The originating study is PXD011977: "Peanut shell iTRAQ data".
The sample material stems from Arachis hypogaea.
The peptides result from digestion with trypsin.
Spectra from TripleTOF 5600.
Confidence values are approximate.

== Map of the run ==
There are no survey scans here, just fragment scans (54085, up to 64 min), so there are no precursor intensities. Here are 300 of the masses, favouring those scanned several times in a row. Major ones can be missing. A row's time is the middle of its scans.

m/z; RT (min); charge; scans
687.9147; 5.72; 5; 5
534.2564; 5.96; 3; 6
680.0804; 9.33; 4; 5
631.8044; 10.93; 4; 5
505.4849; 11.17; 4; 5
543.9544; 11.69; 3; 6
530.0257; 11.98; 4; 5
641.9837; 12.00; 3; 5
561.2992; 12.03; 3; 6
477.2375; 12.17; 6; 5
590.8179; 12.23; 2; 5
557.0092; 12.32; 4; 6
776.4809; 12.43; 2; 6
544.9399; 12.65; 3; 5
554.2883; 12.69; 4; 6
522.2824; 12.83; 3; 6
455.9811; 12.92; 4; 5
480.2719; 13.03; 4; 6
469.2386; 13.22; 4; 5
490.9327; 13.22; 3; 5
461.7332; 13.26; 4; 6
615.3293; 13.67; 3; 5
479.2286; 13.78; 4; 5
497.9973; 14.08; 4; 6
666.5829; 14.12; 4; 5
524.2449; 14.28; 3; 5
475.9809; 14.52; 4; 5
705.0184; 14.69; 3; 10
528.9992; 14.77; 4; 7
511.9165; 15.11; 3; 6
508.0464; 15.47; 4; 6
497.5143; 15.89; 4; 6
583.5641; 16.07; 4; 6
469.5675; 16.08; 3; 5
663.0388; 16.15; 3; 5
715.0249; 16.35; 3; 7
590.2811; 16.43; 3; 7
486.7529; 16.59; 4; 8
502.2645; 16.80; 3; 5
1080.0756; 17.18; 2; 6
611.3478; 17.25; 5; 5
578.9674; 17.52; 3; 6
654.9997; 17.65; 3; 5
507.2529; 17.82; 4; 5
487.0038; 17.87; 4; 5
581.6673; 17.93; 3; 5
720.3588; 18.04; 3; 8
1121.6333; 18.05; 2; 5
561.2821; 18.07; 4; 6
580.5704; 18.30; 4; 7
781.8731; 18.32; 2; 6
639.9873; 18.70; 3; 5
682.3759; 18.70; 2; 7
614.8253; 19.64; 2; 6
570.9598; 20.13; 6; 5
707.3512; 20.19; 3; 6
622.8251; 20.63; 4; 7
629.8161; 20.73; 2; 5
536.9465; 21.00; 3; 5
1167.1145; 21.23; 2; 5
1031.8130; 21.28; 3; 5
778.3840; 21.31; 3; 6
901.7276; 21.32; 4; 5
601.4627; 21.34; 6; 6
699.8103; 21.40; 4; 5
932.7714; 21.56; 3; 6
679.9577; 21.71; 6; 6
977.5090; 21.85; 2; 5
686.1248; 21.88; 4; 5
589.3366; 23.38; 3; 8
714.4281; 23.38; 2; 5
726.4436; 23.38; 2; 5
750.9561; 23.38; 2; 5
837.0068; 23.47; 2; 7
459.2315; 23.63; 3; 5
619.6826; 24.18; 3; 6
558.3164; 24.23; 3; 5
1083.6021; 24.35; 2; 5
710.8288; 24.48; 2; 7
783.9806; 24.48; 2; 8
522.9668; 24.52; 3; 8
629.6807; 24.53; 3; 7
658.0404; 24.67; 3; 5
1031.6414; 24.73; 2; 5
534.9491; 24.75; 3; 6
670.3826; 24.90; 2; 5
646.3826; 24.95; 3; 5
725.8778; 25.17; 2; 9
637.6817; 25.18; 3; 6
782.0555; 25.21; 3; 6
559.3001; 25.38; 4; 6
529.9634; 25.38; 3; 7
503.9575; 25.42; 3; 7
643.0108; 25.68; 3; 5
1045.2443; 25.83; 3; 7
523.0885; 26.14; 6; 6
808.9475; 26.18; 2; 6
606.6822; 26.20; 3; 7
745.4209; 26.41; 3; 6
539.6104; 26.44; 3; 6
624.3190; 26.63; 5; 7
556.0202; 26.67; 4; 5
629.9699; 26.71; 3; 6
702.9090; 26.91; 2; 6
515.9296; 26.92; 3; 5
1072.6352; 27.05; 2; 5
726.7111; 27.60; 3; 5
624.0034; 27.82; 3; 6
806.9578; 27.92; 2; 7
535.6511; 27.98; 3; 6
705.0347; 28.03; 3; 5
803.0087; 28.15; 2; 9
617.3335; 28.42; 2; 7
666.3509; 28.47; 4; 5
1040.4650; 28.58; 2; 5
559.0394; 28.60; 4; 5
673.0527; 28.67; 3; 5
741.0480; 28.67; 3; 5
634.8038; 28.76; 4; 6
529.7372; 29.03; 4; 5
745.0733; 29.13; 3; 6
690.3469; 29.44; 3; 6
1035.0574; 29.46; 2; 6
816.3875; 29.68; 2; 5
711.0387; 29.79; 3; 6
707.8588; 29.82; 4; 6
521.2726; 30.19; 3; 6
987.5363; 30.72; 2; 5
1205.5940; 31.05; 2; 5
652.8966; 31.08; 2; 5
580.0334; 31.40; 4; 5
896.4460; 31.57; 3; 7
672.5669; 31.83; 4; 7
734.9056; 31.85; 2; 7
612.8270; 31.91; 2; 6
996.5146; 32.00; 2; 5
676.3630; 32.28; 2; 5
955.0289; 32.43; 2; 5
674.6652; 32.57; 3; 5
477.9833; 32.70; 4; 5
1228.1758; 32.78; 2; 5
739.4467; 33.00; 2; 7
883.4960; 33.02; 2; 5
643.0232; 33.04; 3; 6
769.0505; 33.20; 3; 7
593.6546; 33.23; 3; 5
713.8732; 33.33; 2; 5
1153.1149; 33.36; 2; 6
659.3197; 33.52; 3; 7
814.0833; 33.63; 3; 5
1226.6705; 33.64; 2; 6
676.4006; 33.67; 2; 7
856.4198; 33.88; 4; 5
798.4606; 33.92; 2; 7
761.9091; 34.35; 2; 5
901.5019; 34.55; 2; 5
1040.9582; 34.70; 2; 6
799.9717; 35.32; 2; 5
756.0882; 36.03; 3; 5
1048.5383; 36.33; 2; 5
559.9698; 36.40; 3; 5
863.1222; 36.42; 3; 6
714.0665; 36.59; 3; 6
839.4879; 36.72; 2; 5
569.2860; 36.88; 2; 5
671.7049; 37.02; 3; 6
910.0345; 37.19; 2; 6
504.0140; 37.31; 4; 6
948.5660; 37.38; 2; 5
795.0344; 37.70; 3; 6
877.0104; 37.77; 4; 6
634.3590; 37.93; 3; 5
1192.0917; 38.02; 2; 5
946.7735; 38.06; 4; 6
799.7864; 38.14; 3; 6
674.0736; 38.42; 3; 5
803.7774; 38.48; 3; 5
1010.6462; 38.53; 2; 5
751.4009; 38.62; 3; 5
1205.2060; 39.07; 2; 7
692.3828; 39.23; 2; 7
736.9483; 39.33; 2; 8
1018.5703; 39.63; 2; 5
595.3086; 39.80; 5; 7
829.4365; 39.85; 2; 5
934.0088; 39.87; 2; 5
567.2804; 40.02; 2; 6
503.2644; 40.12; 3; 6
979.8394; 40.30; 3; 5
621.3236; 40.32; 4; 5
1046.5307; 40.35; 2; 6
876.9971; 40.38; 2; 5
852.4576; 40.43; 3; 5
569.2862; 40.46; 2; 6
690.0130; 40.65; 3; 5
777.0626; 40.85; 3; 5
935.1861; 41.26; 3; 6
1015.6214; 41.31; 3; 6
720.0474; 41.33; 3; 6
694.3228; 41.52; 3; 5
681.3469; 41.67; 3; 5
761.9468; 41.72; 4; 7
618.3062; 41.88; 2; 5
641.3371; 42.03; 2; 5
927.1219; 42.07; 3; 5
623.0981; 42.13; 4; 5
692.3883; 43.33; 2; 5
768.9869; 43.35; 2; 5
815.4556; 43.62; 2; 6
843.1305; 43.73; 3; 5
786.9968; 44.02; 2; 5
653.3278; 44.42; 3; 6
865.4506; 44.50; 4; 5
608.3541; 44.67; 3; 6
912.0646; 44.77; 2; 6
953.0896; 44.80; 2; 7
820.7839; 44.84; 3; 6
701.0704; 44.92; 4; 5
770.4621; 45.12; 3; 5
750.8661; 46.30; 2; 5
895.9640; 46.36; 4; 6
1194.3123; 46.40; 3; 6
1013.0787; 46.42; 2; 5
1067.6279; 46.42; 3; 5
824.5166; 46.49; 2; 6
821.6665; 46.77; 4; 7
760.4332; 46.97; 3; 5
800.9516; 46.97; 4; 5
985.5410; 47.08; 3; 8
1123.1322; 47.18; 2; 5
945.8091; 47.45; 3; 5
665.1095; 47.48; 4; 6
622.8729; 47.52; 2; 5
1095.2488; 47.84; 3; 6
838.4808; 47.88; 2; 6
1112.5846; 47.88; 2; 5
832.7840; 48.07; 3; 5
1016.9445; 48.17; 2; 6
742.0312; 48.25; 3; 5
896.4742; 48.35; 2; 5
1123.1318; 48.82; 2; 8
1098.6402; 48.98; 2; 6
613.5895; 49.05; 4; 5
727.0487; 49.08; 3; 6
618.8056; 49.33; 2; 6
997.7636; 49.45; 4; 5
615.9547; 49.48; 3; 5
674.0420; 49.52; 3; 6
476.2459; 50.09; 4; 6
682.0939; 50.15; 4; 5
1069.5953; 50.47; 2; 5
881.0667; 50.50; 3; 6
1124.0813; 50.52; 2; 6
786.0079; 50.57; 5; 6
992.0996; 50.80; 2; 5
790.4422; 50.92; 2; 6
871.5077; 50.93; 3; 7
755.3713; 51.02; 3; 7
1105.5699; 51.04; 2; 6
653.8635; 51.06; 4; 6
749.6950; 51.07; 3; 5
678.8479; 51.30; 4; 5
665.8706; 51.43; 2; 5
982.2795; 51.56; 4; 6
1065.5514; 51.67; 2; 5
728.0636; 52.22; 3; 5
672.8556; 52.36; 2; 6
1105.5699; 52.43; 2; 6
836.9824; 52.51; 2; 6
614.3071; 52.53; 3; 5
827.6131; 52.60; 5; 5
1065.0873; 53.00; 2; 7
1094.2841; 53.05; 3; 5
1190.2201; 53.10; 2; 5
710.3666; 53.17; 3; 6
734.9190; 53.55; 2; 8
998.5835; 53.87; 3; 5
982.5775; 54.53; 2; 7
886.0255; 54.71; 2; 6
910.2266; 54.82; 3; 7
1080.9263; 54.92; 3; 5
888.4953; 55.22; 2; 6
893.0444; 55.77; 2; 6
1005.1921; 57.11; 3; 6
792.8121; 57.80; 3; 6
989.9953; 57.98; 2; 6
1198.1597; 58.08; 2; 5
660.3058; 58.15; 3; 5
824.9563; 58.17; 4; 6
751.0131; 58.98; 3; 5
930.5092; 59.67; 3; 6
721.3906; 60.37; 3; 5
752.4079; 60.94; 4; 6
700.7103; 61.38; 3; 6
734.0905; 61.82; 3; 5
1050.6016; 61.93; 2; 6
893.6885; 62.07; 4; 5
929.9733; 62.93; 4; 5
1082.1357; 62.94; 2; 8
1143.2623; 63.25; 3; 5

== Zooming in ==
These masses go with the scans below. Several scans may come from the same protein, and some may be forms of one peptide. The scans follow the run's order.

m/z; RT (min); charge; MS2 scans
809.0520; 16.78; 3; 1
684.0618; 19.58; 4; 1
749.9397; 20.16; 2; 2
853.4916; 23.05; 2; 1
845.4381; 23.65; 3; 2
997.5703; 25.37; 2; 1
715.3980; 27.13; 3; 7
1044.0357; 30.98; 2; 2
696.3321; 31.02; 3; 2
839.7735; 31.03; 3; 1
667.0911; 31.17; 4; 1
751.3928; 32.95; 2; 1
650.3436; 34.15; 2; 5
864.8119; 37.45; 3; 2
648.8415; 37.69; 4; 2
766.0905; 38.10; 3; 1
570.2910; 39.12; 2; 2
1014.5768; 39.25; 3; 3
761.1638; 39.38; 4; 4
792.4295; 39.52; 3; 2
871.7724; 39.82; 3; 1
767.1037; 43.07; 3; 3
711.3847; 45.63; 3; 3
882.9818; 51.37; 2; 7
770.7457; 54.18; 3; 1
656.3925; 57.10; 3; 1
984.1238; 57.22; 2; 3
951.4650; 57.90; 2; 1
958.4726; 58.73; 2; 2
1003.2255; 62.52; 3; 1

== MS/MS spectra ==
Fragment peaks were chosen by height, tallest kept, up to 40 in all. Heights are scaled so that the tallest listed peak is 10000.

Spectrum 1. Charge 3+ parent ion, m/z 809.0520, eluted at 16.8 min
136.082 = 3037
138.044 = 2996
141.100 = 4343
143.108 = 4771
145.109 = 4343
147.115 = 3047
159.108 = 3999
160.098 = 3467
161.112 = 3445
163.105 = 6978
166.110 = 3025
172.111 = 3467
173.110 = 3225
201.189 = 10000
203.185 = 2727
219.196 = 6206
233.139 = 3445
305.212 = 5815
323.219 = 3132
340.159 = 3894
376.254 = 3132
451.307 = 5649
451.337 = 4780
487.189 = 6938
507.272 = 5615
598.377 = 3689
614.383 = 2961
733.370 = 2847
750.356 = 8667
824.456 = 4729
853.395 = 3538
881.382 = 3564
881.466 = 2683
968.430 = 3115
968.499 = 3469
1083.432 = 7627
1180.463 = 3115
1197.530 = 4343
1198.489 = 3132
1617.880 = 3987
Peptide matches: {"[iTRAQ8plex]-SDENMSDNPYSGPEFK[iTRAQ8plex]": 0.80}
From: Mitochondrial glycoprotein family protein (Ahy_A09g046680, A0A445BQK8), if the peptide is right
Fragment ions: 750.356 (b4), 305.212 (tag ion), 507.272 (b2), 598.377 (y2), 881.382 (b5), 853.395 (a5), 968.430 (b6), 1180.463 (b8-17)

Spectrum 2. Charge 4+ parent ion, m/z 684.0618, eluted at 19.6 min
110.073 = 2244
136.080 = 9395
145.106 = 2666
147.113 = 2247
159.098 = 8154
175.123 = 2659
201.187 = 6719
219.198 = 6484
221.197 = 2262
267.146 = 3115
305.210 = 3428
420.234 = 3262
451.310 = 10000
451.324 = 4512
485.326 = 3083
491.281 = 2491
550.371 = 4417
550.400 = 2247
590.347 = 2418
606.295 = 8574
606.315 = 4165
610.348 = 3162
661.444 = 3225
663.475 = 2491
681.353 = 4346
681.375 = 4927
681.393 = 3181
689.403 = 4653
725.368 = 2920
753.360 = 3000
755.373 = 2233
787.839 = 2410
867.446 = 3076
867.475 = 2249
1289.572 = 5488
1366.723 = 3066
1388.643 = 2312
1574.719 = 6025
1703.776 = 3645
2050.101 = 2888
Peptide matches: {"[iTRAQ8plex]-DADGRPDEEVADEYWANHIAR": 0.99}
From: Ubiquitin carboxyl-terminal hydrolase (Ahy_B06g083527, A0A444YQ30)
Fragment ions: 606.295 (b3), 1574.719 (b12), 1289.572 (b9), 681.375 (y6), 1703.776 (b13), 305.210 (tag ion), 420.234 (b1), 610.348 (y5), 867.446 (y7), 491.281 (b2), 1388.643 (b10), 110.073 (imm(H))

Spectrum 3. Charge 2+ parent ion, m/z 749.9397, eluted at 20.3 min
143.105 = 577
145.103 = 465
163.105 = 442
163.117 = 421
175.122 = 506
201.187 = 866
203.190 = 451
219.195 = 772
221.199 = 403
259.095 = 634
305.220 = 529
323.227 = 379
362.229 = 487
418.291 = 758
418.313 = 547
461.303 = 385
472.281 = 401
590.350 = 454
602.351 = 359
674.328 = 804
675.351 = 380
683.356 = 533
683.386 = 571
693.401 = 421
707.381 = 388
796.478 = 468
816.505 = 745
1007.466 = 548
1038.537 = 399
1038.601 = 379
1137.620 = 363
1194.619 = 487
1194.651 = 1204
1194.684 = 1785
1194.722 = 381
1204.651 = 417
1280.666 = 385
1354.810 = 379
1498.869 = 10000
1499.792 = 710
Peptide matches: {"[iTRAQ8plex]-GVEIIPNPVTR": 0.90}
From: MD-2-related lipid-recognition domain-containing protein (Ahy_A02g005736, A0A445E7M7)
Fragment ions: 816.505 (b5), 683.386 (y6), 175.122 (y1), 362.229 (b1), 796.478 (y7), 590.350 (b3), 472.281 (y4), 461.303 (b2), 1038.601 (y9)

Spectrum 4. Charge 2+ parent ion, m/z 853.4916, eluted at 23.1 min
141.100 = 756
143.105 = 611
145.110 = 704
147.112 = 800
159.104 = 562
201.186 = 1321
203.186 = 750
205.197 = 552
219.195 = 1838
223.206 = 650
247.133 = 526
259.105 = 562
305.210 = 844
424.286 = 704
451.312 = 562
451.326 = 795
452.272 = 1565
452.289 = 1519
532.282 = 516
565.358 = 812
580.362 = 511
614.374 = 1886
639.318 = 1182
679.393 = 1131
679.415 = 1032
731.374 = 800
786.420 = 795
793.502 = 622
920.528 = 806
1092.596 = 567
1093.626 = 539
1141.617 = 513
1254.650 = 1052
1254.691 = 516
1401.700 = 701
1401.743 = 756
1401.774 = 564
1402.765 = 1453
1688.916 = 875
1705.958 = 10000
Peptide matches: {"[iTRAQ8plex]-FINIQGDYK[iTRAQ8plex]": 0.99}
From: Phytochrome (phyB, A0A109NWZ2)
Fragment ions: 1705.958 (prec), 614.374 (y2), 452.289 (b1), 679.415 (b3), 305.210 (tag ion), 565.358 (b2), 920.528 (b5), 786.420 (y4), 424.286 (a1), 1092.596 (b7), 451.312 (y1), 1254.691 (y8), 1141.617 (y7)

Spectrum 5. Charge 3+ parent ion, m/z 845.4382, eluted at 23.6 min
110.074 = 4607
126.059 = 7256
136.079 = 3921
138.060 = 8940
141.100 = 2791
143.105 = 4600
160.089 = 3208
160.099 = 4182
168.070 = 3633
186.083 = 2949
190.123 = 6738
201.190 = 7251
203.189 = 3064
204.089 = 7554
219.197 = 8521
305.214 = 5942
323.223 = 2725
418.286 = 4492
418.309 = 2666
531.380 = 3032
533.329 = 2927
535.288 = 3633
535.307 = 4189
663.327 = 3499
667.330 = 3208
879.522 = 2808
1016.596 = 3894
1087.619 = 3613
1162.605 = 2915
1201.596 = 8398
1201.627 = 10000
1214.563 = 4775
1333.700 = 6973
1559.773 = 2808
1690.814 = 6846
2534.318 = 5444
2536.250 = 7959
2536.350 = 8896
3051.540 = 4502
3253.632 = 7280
Peptide matches: {"[iTRAQ8plex]-LIQGYHAMDPELQATSASAAR": 0.90}
From: Protein PHOTOPERIOD-INDEPENDENT EARLY FLOWERING (Ahy_A09g046481, A0A445BQ23)
Fragment ions: 1201.627 (y12), 1333.700 (b9), 305.214 (tag ion), 535.307 (b7-18^2+), 1016.596 (b6), 1087.619 (b7), 531.380 (b2), 879.522 (b5), 1559.773 (b11)

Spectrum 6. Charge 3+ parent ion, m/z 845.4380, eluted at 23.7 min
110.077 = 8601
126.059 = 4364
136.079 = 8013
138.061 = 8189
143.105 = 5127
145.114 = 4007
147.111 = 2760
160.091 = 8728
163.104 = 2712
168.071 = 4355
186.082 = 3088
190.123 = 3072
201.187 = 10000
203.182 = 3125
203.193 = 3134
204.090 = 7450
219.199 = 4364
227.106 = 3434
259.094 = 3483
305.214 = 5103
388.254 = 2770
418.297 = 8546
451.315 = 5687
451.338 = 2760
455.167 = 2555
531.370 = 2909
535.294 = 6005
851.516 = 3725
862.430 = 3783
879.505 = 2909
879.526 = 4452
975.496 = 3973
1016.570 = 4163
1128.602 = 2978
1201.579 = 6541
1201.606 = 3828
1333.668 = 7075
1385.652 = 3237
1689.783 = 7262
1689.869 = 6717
The same precursor as scan 5 and at about the same time. Recurring here: that scan's b2, b5 and y12.
Peptide matches: {"[iTRAQ8plex]-LIQGYHAMDPELQATSASAAR": 0.90}
From: Protein PHOTOPERIOD-INDEPENDENT EARLY FLOWERING (Ahy_A09g046481, A0A445BQ23)
Fragment ions: 418.297 (b1), 1333.668 (b9), 535.294 (b7-18^2+), 879.526 (b5), 1016.570 (b6), 975.496 (y10), 1201.606 (y12), 862.430 (y9), 851.516 (a5), 531.370 (b2)

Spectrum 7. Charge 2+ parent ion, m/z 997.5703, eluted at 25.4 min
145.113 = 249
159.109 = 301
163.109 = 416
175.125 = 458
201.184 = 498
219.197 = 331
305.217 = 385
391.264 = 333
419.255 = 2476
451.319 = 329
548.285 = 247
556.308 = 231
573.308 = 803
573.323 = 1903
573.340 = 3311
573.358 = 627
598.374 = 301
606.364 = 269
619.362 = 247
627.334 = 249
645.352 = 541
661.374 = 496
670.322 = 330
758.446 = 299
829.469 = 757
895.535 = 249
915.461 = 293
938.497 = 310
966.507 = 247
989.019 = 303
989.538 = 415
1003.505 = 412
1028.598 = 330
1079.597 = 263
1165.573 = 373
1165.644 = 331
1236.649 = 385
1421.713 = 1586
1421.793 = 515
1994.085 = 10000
Peptide matches: {"[iTRAQ8plex]-NPELAHILNDPSTLR": 0.90}
From: Ubiquitin domain-containing protein (Ahy_Scaffold1g107194, A0A444WUT7)
Fragment ions: 573.340 (y5), 419.255 (b1), 829.469 (b5), 645.352 (b3), 1421.793 (b10), 1236.649 (y11), 391.264 (a1), 1165.644 (y10), 989.019 (prec-17^2+), 758.446 (b4), 1079.597 (b7), 627.334 (b3-18), 548.285 (int PELAH), 556.308 (y5-17)

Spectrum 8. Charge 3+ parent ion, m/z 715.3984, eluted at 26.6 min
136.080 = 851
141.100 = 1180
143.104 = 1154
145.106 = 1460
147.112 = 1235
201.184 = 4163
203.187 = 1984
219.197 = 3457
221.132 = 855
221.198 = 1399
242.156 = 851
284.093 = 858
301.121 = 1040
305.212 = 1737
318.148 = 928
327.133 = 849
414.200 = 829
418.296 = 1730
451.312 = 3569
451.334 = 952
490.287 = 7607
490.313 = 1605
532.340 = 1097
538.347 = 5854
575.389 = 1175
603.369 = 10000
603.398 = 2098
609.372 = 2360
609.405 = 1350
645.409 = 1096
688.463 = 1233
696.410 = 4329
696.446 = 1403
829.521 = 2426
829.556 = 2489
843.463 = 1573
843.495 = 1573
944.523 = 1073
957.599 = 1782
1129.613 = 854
Peptide matches: no confident match

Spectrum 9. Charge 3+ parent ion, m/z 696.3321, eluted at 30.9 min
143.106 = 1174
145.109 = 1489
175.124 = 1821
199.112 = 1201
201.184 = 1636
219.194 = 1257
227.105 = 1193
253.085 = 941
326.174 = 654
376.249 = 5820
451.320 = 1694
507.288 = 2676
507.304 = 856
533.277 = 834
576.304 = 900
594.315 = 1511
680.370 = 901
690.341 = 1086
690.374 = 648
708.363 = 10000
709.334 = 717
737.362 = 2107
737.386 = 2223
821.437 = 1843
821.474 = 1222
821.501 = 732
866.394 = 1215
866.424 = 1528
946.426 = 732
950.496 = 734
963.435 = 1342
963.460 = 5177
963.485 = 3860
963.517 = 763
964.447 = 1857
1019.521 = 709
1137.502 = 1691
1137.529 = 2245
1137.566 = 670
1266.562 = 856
Peptide matches: {"[iTRAQ8plex]-AMSNIESSPEGFNMLR": 0.99}
From: Ubiquitin domain-containing protein (Ahy_Scaffold1g107194, A0A444WUT7)
Fragment ions: 708.363 (b4), 376.249 (b1), 963.460 (y8), 507.288 (b2), 1137.529 (y10), 737.386 (y6), 821.437 (b5), 866.424 (y7), 594.315 (b3), 690.341 (y12^2+), 680.370 (a4), 576.304 (b3-18), 1266.562 (y11), 533.277 (y4), 950.496 (b6), 1019.521 (b7-18)

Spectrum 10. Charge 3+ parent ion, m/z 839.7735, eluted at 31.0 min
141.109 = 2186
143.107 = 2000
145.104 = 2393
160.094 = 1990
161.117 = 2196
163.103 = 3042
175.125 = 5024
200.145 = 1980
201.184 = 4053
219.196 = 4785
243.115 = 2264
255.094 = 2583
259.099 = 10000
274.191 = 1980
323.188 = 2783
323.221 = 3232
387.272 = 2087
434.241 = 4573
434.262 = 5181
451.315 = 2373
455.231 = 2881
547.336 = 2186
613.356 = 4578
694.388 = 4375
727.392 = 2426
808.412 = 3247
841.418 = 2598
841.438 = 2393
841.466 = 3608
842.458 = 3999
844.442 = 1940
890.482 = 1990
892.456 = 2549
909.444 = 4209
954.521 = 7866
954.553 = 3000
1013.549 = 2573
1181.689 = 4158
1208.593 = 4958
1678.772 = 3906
Peptide matches: {"[iTRAQ8plex]-EIM[Oxidation]NTPAMQNLINNPEIVR": 0.98}
From: Ubiquitin domain-containing protein (Ahy_Scaffold1g107194, A0A444WUT7)
Fragment ions: 954.521 (y8), 434.262 (b1), 1208.593 (b8), 613.356 (y5), 694.388 (b3), 841.466 (y7), 808.412 (b4), 892.456 (b5-17), 547.336 (b2), 387.272 (y3), 274.191 (y2)

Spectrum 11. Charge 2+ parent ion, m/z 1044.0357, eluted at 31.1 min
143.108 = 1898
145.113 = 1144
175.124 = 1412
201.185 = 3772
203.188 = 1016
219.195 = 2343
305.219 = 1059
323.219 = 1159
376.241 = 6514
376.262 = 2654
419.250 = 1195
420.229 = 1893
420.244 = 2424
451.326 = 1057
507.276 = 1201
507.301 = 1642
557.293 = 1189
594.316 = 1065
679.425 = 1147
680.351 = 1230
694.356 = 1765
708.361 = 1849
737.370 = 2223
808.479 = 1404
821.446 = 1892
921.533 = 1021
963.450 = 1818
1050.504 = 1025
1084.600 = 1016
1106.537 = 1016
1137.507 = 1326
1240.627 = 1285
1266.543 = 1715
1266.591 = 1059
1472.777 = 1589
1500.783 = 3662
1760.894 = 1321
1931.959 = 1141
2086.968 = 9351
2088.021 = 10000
Same neutral mass as scan 9, at another charge and at about the same time. The peaks in common include that scan's b3, b4, b5 and y6.
Peptide matches: {"[iTRAQ8plex]-AMSNIESSPEGFNMLR": 0.90}
From: Ubiquitin domain-containing protein (Ahy_Scaffold1g107194, A0A444WUT7)
Fragment ions: 737.370 (y6), 821.446 (b5), 708.361 (b4), 680.351 (y5), 419.250 (y3), 594.316 (b3), 1266.591 (y11), 1050.504 (y9), 1106.537 (b8-18)

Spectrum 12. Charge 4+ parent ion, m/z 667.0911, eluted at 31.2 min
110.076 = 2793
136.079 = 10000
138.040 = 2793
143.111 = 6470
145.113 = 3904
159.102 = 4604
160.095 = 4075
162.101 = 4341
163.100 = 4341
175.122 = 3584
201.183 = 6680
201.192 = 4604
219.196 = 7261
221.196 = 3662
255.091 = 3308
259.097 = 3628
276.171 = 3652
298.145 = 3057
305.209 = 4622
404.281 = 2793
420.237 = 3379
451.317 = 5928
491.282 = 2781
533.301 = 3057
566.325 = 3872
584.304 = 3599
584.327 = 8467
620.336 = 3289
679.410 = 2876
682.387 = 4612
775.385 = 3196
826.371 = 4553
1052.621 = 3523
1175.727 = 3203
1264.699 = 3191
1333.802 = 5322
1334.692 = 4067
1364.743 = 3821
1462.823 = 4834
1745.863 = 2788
Peptide matches: {"[iTRAQ8plex]-GK[iTRAQ8plex]EEDPVVYTLEEYETR": 0.99}
From: RecQ mediated genome instability protein 1 OB-fold domain-containing protein (Ahy_A05g022284, A0A445D095)
Fragment ions: 136.079 (imm(Y)), 584.327 (b5^2+), 1462.823 (b8), 682.387 (b7^2+), 826.371 (y6), 276.171 (y2), 175.122 (y1), 1052.621 (b4), 1264.699 (b6)

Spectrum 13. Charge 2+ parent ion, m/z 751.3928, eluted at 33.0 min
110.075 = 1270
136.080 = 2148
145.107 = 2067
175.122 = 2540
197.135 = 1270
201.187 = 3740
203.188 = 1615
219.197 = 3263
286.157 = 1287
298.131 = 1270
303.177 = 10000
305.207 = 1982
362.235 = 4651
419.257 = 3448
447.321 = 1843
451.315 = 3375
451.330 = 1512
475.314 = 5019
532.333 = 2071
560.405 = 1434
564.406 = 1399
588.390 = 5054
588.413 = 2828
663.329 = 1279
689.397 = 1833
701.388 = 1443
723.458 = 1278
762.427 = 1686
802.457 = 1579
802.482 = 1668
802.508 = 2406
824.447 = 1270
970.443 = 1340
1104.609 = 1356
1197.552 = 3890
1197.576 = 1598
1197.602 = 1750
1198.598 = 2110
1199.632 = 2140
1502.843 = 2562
Peptide matches: {"[iTRAQ8plex]-GGLYEFLDQR": 0.99}
From: ATP-dependent 6-phosphofructokinase (PFK, A0A445BGX7)
Fragment ions: 303.177 (y2), 362.235 (b1), 419.257 (b2), 1199.632 (b8), 532.333 (b3), 824.447 (b5)

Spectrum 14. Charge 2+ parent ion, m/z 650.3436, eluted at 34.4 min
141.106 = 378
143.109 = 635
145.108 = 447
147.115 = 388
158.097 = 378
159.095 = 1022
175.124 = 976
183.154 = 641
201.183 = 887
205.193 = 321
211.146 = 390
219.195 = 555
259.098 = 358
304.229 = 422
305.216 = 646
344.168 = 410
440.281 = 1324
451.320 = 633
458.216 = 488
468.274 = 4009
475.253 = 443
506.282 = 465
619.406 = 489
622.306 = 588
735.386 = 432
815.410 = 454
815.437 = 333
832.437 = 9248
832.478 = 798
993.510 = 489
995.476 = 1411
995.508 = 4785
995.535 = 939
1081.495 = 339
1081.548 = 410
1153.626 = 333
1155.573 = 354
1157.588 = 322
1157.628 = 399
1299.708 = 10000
Peptide matches: {"[iTRAQ8plex]-YPLFGGWR": 0.90}
From: Dolichyl-diphosphooligosaccharide--protein glycosyltransferase subunit 1 (Ahy_A07g034914, A0A445CDB6)
Fragment ions: 1299.708 (prec), 832.437 (y7), 468.274 (b1), 440.281 (a1), 622.306 (y5), 458.216 (y4-17), 815.410 (y7-17), 735.386 (y6), 344.168 (y2-17)

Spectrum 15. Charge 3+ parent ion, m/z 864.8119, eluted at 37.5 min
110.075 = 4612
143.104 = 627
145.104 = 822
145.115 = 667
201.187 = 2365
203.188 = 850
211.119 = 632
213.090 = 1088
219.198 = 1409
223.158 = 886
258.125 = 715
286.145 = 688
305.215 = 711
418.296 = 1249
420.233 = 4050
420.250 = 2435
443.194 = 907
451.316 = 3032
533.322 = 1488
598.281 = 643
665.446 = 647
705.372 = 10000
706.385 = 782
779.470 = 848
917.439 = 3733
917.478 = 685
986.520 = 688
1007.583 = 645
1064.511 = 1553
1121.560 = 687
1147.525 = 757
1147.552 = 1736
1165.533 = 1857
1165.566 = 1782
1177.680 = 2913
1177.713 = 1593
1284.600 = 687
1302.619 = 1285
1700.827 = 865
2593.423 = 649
Peptide matches: {"[iTRAQ8plex]-DIGDPDFTHIGIDINTLK[iTRAQ8plex]": 0.99}
From: Legume lectin domain-containing protein (Ahy_A07g036504, A0A445CGB9)
Fragment ions: 705.372 (b4), 420.233 (b1), 917.439 (b6), 451.316 (y1), 1165.566 (b8), 1147.552 (b8-18), 1177.713 (y8), 1064.511 (b7), 533.322 (b2), 1302.619 (b9), 1700.827 (b13), 1284.600 (b9-18), 665.446 (y3), 1007.583 (y6)

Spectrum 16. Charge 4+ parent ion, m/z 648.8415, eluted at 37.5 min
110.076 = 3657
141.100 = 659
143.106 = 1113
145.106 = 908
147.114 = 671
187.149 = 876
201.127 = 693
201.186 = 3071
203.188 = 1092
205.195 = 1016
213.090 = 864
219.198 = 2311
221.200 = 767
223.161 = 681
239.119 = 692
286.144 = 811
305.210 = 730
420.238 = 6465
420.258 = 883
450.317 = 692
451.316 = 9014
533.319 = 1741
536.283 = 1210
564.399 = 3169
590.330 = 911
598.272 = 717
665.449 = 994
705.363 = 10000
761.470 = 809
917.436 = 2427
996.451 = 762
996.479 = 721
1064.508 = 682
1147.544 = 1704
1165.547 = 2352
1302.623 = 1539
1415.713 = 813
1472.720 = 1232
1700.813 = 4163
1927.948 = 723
Same neutral mass as scan 15, in a different charge state and at about the same time. Recurring here: scan 15's b4, b6, b7, b8, b9, b13, y1 and y3.
Peptide matches: {"[iTRAQ8plex]-DIGDPDFTHIGIDINTLK[iTRAQ8plex]": 0.99}
From: Legume lectin domain-containing protein (Ahy_A07g036504, A0A445CGB9)
Fragment ions: 705.363 (b4), 451.316 (y1), 420.238 (b1), 1700.813 (b13), 564.399 (y2), 917.436 (b6), 1165.547 (b8), 533.319 (b2), 1147.544 (b8-18), 1302.623 (b9), 1472.720 (b11), 665.449 (y3), 590.330 (b3), 1415.713 (b10), 761.470 (y4-18), 305.210 (tag ion), 1927.948 (b15), 1064.508 (b7)

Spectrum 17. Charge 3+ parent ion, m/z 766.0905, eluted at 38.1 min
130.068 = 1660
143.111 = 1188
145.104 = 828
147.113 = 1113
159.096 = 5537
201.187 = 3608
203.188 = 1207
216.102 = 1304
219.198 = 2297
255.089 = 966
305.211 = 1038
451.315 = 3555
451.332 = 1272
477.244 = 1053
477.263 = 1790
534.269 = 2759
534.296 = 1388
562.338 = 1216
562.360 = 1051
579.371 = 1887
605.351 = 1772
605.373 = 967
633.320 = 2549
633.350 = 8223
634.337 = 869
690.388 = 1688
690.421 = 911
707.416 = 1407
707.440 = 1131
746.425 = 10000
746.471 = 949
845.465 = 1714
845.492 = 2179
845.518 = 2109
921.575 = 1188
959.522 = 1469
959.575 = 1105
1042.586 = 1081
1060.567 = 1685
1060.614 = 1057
Peptide matches: {"[iTRAQ8plex]-GDGVLVNTWETLQQK[iTRAQ8plex]": 0.99}
From: Glycosyltransferase (Ahy_B05g079421, A0A444Z9T1)
Fragment ions: 746.425 (b5), 633.350 (b4), 451.315 (y1), 845.492 (b6), 579.371 (y2), 477.263 (b2), 605.351 (a4), 959.522 (y14-17^2+), 921.575 (y5), 707.440 (y3), 1042.586 (b8-18), 1060.614 (b8), 562.360 (y2-17), 305.211 (tag ion), 690.421 (y3-17)

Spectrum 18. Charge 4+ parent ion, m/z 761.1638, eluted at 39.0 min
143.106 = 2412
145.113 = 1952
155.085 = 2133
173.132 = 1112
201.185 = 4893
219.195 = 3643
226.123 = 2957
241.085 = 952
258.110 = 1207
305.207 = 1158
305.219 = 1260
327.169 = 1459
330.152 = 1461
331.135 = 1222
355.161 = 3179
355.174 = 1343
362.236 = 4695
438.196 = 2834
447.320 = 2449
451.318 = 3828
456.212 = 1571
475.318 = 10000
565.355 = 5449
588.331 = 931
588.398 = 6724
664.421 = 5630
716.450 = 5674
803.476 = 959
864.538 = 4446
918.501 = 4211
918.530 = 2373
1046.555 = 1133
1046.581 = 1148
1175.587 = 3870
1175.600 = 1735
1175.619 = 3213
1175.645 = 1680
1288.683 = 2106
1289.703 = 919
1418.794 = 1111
Peptide matches: {"[iTRAQ8plex]-GLLQSDQELFSTPGAETVSIVNK[iTRAQ8plex]": 0.99}
From: Peroxidase (Ahy_A04g020871, A0A445DIR8)
Fragment ions: 475.318 (b2), 588.398 (b3), 716.450 (b4), 664.421 (y3), 565.355 (y2), 362.236 (b1), 864.538 (y5), 451.318 (y1), 1175.619 (b8), 355.161 (int PGAE), 447.320 (a2), 918.530 (b6), 1288.683 (b9), 1046.581 (b7), 1418.794 (y11), 803.476 (b5)

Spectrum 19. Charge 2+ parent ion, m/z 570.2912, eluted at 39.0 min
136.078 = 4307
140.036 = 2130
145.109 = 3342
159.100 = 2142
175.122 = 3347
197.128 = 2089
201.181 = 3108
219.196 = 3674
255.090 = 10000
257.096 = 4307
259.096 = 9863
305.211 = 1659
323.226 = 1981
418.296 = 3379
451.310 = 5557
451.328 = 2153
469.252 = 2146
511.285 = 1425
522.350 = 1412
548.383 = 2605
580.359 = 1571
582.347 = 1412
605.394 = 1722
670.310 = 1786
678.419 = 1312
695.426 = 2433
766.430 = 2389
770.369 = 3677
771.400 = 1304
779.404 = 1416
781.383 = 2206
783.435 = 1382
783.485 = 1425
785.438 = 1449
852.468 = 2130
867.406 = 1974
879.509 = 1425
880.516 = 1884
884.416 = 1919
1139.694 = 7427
Peptide matches: none found

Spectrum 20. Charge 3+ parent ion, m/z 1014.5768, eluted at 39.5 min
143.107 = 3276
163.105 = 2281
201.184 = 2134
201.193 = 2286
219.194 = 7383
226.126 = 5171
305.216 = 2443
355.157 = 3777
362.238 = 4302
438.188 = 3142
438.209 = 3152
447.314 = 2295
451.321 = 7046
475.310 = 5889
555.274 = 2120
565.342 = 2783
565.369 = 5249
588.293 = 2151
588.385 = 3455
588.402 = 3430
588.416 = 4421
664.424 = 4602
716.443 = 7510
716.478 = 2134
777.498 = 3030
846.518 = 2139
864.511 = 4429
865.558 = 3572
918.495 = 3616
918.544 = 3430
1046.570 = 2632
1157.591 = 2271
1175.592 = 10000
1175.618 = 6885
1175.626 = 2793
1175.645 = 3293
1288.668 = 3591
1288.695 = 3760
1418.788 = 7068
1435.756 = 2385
Same neutral mass as scan 18, at another charge. Shared peaks include that scan's b3, b4, b7, b8, b9, y1, y3 and y11.
Peptide matches: {"[iTRAQ8plex]-GLLQSDQELFSTPGAETVSIVNK[iTRAQ8plex]": 0.99}
From: Peroxidase (Ahy_A04g020871, A0A445DIR8)
Fragment ions: 716.443 (b4), 1418.788 (y11), 451.321 (y1), 1175.618 (b8), 475.310 (b2), 565.369 (y2), 664.424 (y3), 362.238 (b1), 355.157 (int PGAE), 1288.695 (b9), 918.495 (b6), 588.402 (b3), 777.498 (y4), 1046.570 (b7), 1435.756 (b10), 447.314 (a2), 1157.591 (b8-18), 846.518 (y5-18), 555.274 (int PGAETV)

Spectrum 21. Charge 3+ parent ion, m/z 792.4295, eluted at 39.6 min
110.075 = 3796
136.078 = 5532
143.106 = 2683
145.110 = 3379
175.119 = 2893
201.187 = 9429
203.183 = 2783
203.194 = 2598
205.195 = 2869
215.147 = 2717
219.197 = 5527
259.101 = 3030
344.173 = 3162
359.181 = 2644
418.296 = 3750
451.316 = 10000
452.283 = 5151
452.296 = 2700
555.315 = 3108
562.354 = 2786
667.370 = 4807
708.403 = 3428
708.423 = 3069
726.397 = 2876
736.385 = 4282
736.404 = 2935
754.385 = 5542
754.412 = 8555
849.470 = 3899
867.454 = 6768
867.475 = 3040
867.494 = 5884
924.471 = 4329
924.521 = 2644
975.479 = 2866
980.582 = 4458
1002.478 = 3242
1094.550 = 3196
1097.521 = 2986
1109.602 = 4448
Peptide matches: {"[iTRAQ8plex]-FTNSLLEATGLTDEQK[iTRAQ8plex]": 0.99}
From: Phytochrome (phyB, A0A109NWZ2)
Fragment ions: 451.316 (y1), 754.412 (b4), 867.494 (b5), 452.283 (b1), 667.370 (b3), 980.582 (b6), 1109.602 (b7), 736.385 (b4-18), 849.470 (b5-18), 708.423 (y3), 562.354 (y2-17)

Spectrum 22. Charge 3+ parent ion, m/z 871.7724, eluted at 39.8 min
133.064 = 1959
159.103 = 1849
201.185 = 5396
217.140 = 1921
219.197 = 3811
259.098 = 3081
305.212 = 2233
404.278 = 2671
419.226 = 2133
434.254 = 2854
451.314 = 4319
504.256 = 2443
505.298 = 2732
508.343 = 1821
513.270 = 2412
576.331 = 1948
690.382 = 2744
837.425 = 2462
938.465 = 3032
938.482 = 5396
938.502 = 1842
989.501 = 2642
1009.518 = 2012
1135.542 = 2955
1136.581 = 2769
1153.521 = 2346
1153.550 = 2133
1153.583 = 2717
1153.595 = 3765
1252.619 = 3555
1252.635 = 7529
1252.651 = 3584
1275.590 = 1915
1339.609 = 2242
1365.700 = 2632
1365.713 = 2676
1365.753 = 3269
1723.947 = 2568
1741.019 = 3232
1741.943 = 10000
Peptide matches: {"SEGSGFAALQEVVVETGEENEK[iTRAQ8plex]": 0.60}
From: RanBD1 domain-containing protein (Ahy_A07g037366, A0A445CIJ3), if the peptide is right
Fragment ions: 451.314 (y1), 989.501 (y15^2+), 305.212 (tag ion), 1009.518 (y6)

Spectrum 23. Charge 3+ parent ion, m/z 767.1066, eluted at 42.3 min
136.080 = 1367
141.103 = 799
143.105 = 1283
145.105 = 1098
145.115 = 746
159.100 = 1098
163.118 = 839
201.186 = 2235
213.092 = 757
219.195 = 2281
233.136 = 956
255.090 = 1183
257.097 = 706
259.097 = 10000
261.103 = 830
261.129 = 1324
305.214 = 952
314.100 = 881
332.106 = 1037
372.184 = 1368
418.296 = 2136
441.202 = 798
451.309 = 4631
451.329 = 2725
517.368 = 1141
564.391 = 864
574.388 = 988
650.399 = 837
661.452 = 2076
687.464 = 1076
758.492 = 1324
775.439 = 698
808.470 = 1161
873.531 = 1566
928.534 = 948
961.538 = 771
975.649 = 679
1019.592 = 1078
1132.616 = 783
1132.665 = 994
Peptide matches: {"[iTRAQ8plex]-LVGLATC[Carbamidomethyl]LPYVSAQAK[iTRAQ8plex]": 0.90}
From: Bifunctional inhibitor/plant lipid transfer protein/seed storage helical domain-containing protein (Ahy_B03g068803, A0A445AB21)
Fragment ions: 418.296 (b1), 808.470 (y5), 517.368 (b2), 1019.592 (b7), 687.464 (b4), 1132.665 (b8), 574.388 (b3), 305.214 (tag ion)

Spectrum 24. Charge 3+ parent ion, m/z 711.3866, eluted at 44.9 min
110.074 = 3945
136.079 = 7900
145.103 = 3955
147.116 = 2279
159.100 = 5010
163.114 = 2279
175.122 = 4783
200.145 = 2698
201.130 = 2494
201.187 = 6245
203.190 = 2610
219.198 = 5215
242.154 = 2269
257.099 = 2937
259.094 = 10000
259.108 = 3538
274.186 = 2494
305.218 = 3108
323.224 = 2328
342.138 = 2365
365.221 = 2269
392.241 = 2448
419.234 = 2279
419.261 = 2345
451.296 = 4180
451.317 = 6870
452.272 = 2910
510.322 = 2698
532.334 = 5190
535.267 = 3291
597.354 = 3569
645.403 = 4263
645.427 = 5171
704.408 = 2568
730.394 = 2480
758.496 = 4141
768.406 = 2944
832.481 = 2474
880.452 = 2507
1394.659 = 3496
Peptide matches: unassigned

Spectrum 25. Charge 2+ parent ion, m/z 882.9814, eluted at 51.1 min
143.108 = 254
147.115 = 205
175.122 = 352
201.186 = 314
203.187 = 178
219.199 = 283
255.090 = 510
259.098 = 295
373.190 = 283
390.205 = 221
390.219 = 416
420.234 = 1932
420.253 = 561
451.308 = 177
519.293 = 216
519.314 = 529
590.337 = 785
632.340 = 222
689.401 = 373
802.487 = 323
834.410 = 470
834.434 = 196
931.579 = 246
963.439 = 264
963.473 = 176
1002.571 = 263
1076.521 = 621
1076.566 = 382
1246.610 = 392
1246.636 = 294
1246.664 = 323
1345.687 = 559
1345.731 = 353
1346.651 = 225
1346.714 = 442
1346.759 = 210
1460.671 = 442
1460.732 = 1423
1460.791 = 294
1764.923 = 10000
Peptide matches: {"[iTRAQ8plex]-DVAVLEAMLESGAR": 0.99}
From: Gfo/Idh/MocA-like oxidoreductase N-terminal domain-containing protein (Ahy_B03g066648, A0A445A4K3)
Fragment ions: 1764.923 (prec), 420.234 (b1), 590.337 (b3), 1076.521 (y10), 519.314 (b2), 834.410 (y8), 689.401 (b4), 1345.731 (y13), 175.122 (y1), 802.487 (b5), 1246.636 (y12), 373.190 (y4-17), 1002.571 (b7), 632.340 (y6), 390.205 (y4), 963.473 (y9)

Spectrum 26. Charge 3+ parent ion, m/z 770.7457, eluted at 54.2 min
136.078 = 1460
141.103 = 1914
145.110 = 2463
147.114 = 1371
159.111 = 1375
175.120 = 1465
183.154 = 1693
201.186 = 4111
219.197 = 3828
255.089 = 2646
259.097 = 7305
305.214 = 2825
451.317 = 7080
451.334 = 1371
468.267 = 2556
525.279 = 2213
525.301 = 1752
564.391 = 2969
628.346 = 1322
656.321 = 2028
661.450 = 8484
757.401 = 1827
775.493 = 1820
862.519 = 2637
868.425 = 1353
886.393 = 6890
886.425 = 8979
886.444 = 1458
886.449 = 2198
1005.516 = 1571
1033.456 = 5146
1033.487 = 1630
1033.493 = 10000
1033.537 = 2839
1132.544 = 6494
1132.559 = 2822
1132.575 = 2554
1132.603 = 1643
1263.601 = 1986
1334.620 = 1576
Peptide matches: {"[iTRAQ8plex]-YGMTEFVMALSNPLK[iTRAQ8plex] with an M+1 precursor": 0.99}
From: Protein PHOTOPERIOD-INDEPENDENT EARLY FLOWERING (Ahy_A09g046481, A0A445BQ23)
Fragment ions: 1033.493 (b6), 886.425 (b5), 661.450 (y3), 451.317 (y1), 564.391 (y2), 305.214 (tag ion), 1132.559 (b7), 862.519 (y5), 468.267 (b1), 1263.601 (b8), 775.493 (y4), 525.301 (b2), 1334.620 (b9), 868.425 (b5-18), 628.346 (a3)

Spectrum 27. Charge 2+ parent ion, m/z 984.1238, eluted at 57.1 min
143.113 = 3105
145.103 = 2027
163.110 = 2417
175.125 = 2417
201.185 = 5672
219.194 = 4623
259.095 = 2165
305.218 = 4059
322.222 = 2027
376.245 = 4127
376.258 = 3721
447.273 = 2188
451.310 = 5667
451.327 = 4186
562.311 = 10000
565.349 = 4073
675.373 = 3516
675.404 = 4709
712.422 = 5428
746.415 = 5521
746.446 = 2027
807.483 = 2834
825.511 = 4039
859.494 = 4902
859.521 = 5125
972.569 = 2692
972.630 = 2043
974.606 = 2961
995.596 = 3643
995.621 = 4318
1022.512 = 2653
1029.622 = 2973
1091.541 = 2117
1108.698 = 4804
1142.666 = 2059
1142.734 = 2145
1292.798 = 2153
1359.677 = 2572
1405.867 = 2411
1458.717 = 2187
Peptide matches: {"[iTRAQ8plex]-AADLALLGILFNK[iTRAQ8plex]": 0.99}
From: Aldehyde dehydrogenase 1 (Ahy_B05g074893, A0A444Z003)
Fragment ions: 562.311 (b3), 451.310 (y1), 712.422 (y3), 859.521 (b6), 1108.698 (y7), 675.404 (b4), 995.621 (y6), 376.245 (b1), 825.511 (y4), 1029.622 (b8), 746.446 (b5)

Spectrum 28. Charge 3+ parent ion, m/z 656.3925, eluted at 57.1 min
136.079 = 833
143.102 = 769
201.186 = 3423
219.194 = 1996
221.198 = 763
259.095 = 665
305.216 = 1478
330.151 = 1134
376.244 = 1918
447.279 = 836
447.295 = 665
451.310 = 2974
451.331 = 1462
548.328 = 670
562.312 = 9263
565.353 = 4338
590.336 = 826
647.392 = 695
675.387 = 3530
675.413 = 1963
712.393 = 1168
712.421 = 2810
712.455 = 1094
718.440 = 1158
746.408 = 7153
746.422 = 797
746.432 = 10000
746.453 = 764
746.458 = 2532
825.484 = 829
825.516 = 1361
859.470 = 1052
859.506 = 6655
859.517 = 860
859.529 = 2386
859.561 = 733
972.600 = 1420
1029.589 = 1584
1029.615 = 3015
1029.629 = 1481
The same neutral mass as scan 27, at another charge and at about the same time. Recurring here: scan 27's b3, b4, b5, b6, b8, y1, y3 and y4.
Peptide matches: {"[iTRAQ8plex]-AADLALLGILFNK[iTRAQ8plex]": 0.99}
From: Aldehyde dehydrogenase 1 (Ahy_B05g074893, A0A444Z003)
Fragment ions: 746.432 (b5), 562.312 (b3), 565.353 (y2), 675.387 (b4), 451.310 (y1), 712.421 (y3), 376.244 (b1), 1029.629 (b8), 972.600 (b7), 825.516 (y4), 859.517 (b6), 447.279 (b2), 548.328 (y2-17)

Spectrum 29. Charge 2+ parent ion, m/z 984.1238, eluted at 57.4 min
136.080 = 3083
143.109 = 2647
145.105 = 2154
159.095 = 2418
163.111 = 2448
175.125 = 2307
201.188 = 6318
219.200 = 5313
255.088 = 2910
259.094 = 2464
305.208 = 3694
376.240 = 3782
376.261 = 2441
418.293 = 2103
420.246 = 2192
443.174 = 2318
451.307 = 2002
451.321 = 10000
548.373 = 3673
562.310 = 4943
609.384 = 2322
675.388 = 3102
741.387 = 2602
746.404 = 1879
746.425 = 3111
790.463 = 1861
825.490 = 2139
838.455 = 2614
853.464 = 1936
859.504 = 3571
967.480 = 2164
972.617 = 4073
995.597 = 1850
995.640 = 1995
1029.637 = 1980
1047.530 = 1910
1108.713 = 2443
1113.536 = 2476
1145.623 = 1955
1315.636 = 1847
Same precursor as scan 27 and at about the same time. Recurring here: scan 27's b3, b4, b6, b8, y1 and y7.
Peptide matches: {"[iTRAQ8plex]-AADLALLGILFNK[iTRAQ8plex]": 0.99}
From: Aldehyde dehydrogenase 1 (Ahy_B05g074893, A0A444Z003)
Fragment ions: 451.321 (y1), 562.310 (b3), 972.617 (b7), 859.504 (b6), 746.425 (b5), 675.388 (b4), 1108.713 (y7), 1029.637 (b8)

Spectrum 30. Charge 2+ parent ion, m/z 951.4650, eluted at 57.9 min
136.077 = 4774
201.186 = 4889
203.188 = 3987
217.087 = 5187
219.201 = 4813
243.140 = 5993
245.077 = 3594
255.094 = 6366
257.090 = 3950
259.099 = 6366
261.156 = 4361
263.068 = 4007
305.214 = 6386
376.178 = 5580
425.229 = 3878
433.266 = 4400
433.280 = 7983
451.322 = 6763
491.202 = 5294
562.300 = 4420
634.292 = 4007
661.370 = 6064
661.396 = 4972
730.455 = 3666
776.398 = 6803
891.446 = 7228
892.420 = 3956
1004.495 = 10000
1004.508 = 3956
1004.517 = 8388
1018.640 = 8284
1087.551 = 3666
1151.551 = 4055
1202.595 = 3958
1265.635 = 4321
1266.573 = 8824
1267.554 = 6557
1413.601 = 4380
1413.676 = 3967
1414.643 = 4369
Peptide matches: {"[iTRAQ8plex]-QEVDDLM[Oxidation]DFIDEI": 0.99}
From: Dolichyl-diphosphooligosaccharide--protein glycosyltransferase subunit 1 (Ahy_A07g034914, A0A445CDB6)
Fragment ions: 1266.573 (b8), 1004.517 (b6), 891.446 (b5), 776.398 (b4), 305.214 (tag ion), 661.370 (b3), 376.178 (y3), 433.266 (b1), 1151.551 (b7), 1413.676 (b9), 1087.551 (b7-64)

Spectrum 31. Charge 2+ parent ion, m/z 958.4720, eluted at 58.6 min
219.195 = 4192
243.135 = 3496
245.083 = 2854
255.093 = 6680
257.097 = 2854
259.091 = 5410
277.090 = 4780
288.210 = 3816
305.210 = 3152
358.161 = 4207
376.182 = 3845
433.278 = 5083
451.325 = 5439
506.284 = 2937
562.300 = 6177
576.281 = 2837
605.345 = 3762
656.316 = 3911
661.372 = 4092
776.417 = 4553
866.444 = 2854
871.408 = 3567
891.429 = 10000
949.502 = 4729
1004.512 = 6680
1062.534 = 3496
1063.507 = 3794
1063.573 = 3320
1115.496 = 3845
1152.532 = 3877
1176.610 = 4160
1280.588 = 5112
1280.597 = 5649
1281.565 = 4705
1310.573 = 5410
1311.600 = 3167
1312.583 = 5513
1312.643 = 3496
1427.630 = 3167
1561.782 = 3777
Peptide matches: {"[iTRAQ8plex]-QEVDDLM[Oxidation]EFIDEI": 0.99}
From: a variant or close relative of Dolichyl-diphosphooligosaccharide--protein glycosyltransferase subunit 1 (Ahy_A07g034914, A0A445CDB6)
Fragment ions: 891.429 (b5), 1004.512 (b6), 1280.597 (b8), 433.278 (b1), 776.417 (b4), 358.161 (y3-18), 661.372 (b3), 376.182 (int FID), 243.135 (y2-18), 305.210 (tag ion)

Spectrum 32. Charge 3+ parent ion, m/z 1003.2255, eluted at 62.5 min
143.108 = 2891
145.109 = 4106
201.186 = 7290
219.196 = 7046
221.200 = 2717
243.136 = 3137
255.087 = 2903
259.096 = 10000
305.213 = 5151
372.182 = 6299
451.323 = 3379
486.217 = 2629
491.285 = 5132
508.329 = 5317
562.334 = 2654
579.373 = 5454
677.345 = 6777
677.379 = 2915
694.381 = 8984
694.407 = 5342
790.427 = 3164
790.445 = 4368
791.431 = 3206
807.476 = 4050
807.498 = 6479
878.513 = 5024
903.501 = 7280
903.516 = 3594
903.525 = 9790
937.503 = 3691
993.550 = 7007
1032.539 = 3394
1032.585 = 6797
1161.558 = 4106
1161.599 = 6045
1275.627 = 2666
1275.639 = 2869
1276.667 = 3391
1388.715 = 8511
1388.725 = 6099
Peptide matches: {"[iTRAQ8plex]-WADLIEENLEELAALDAIDAGK[iTRAQ8plex]": 0.99}
From: Aldehyde dehydrogenase 1 (Ahy_B05g074893, A0A444Z003)
Fragment ions: 903.525 (b5), 993.550 (y7), 1032.585 (b6), 677.345 (b3), 807.498 (y5), 1388.725 (b9), 1161.599 (b7), 579.373 (y3), 694.407 (y4), 305.213 (tag ion), 491.285 (b1), 878.513 (y6), 790.445 (b4), 451.323 (y1), 677.379 (y4-17), 1275.639 (b8), 562.334 (b2), 486.217 (int IEEN)

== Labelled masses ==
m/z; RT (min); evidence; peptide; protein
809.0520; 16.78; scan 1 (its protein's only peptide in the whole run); [iTRAQ8plex]-SDENMSDNPYSGPEFK[iTRAQ8plex] (uncertain); Mitochondrial glycoprotein family protein (A0A445BQK8), if the peptide is right (rests on one peptide)
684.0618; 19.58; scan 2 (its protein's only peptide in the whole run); [iTRAQ8plex]-DADGRPDEEVADEYWANHIAR; Ubiquitin carboxyl-terminal hydrolase (A0A444YQ30) (rests on one peptide)
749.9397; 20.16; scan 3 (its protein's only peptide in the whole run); [iTRAQ8plex]-GVEIIPNPVTR; MD-2-related lipid-recognition domain-containing protein (A0A445E7M7) (rests on one peptide)
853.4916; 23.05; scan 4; [iTRAQ8plex]-FINIQGDYK[iTRAQ8plex]; phyB
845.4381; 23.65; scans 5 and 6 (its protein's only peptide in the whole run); [iTRAQ8plex]-LIQGYHAMDPELQATSASAAR; Protein PHOTOPERIOD-INDEPENDENT EARLY FLOWERING (A0A445BQ23) (rests on one peptide)
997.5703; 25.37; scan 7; [iTRAQ8plex]-NPELAHILNDPSTLR; Ubiquitin domain-containing protein (A0A444WUT7)
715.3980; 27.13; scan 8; unknown; -
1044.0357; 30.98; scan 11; [iTRAQ8plex]-AMSNIESSPEGFNMLR; Ubiquitin domain-containing protein (A0A444WUT7)
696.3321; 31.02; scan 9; [iTRAQ8plex]-AMSNIESSPEGFNMLR; Ubiquitin domain-containing protein (A0A444WUT7)
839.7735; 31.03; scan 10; [iTRAQ8plex]-EIM[Oxidation]NTPAMQNLINNPEIVR; Ubiquitin domain-containing protein (A0A444WUT7)
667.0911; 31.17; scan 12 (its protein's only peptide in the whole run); [iTRAQ8plex]-GK[iTRAQ8plex]EEDPVVYTLEEYETR; RecQ mediated genome instability protein 1 OB-fold domain-containing protein (A0A445D095) (rests on one peptide)
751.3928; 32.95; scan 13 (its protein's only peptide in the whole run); [iTRAQ8plex]-GGLYEFLDQR; PFK (rests on one peptide)
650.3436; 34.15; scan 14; [iTRAQ8plex]-YPLFGGWR; Dolichyl-diphosphooligosaccharide--protein glycosyltransferase subunit 1 (A0A445CDB6)
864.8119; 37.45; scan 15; [iTRAQ8plex]-DIGDPDFTHIGIDINTLK[iTRAQ8plex]; Legume lectin domain-containing protein (A0A445CGB9)
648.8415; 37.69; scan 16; [iTRAQ8plex]-DIGDPDFTHIGIDINTLK[iTRAQ8plex]; Legume lectin domain-containing protein (A0A445CGB9)
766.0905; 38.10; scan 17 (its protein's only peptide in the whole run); [iTRAQ8plex]-GDGVLVNTWETLQQK[iTRAQ8plex]; Glycosyltransferase (A0A444Z9T1) (rests on one peptide)
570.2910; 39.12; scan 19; unknown; -
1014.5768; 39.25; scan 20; [iTRAQ8plex]-GLLQSDQELFSTPGAETVSIVNK[iTRAQ8plex]; Peroxidase (A0A445DIR8)
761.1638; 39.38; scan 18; [iTRAQ8plex]-GLLQSDQELFSTPGAETVSIVNK[iTRAQ8plex]; Peroxidase (A0A445DIR8)
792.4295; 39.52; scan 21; [iTRAQ8plex]-FTNSLLEATGLTDEQK[iTRAQ8plex]; phyB
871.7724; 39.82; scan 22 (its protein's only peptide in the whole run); SEGSGFAALQEVVVETGEENEK[iTRAQ8plex] (uncertain); RanBD1 domain-containing protein (A0A445CIJ3), if the peptide is right (rests on one peptide)
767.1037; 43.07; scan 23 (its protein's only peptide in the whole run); [iTRAQ8plex]-LVGLATC[Carbamidomethyl]LPYVSAQAK[iTRAQ8plex]; Bifunctional inhibitor/plant lipid transfer protein/seed storage helical domain-containing protein (A0A445AB21) (rests on one peptide)
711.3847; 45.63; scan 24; unknown; -
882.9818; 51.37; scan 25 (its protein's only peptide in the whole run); [iTRAQ8plex]-DVAVLEAMLESGAR; Gfo/Idh/MocA-like oxidoreductase N-terminal domain-containing protein (A0A445A4K3) (rests on one peptide)
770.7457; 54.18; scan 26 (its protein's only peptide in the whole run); [iTRAQ8plex]-YGMTEFVMALSNPLK[iTRAQ8plex] with an M+1 precursor; Protein PHOTOPERIOD-INDEPENDENT EARLY FLOWERING (A0A445BQ23) (rests on one peptide)
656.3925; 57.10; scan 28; [iTRAQ8plex]-AADLALLGILFNK[iTRAQ8plex]; Aldehyde dehydrogenase 1 (A0A444Z003)
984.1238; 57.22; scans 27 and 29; [iTRAQ8plex]-AADLALLGILFNK[iTRAQ8plex]; Aldehyde dehydrogenase 1 (A0A444Z003)
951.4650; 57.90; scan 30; [iTRAQ8plex]-QEVDDLM[Oxidation]DFIDEI; Dolichyl-diphosphooligosaccharide--protein glycosyltransferase subunit 1 (A0A445CDB6)
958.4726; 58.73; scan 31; [iTRAQ8plex]-QEVDDLM[Oxidation]EFIDEI; a variant or close relative of Dolichyl-diphosphooligosaccharide--protein glycosyltransferase subunit 1 (A0A445CDB6)
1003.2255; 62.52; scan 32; [iTRAQ8plex]-WADLIEENLEELAALDAIDAGK[iTRAQ8plex]; Aldehyde dehydrogenase 1 (A0A444Z003)

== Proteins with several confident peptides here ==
- Scans 4 and 21: 2 peptides of Phytochrome (phyB, A0A109NWZ2). These scans cover residues 769-777 and 937-952 of its 1151 residues.
- Scans 5, 6 and 26: 2 peptides of Protein PHOTOPERIOD-INDEPENDENT EARLY FLOWERING (Ahy_A09g046481, A0A445BQ23). These scans cover residues 294-314 and 346-360 of its 2611 residues.
- Scans 7, 9, 10 and 11: 3 peptides of Ubiquitin domain-containing protein (Ahy_Scaffold1g107194, A0A444WUT7). These scans cover residues 172-190, 206-220 and 242-257 of its 531 residues.
- Scans 14, 30 and 31: 3 peptides of Dolichyl-diphosphooligosaccharide--protein glycosyltransferase subunit 1 (Ahy_A07g034914, A0A445CDB6) or of its close relatives.
- Scans 27, 28, 29 and 32: 2 peptides of Aldehyde dehydrogenase 1 (Ahy_B05g074893, A0A444Z003). These scans cover residues 94-115 and 289-301 of its 504 residues.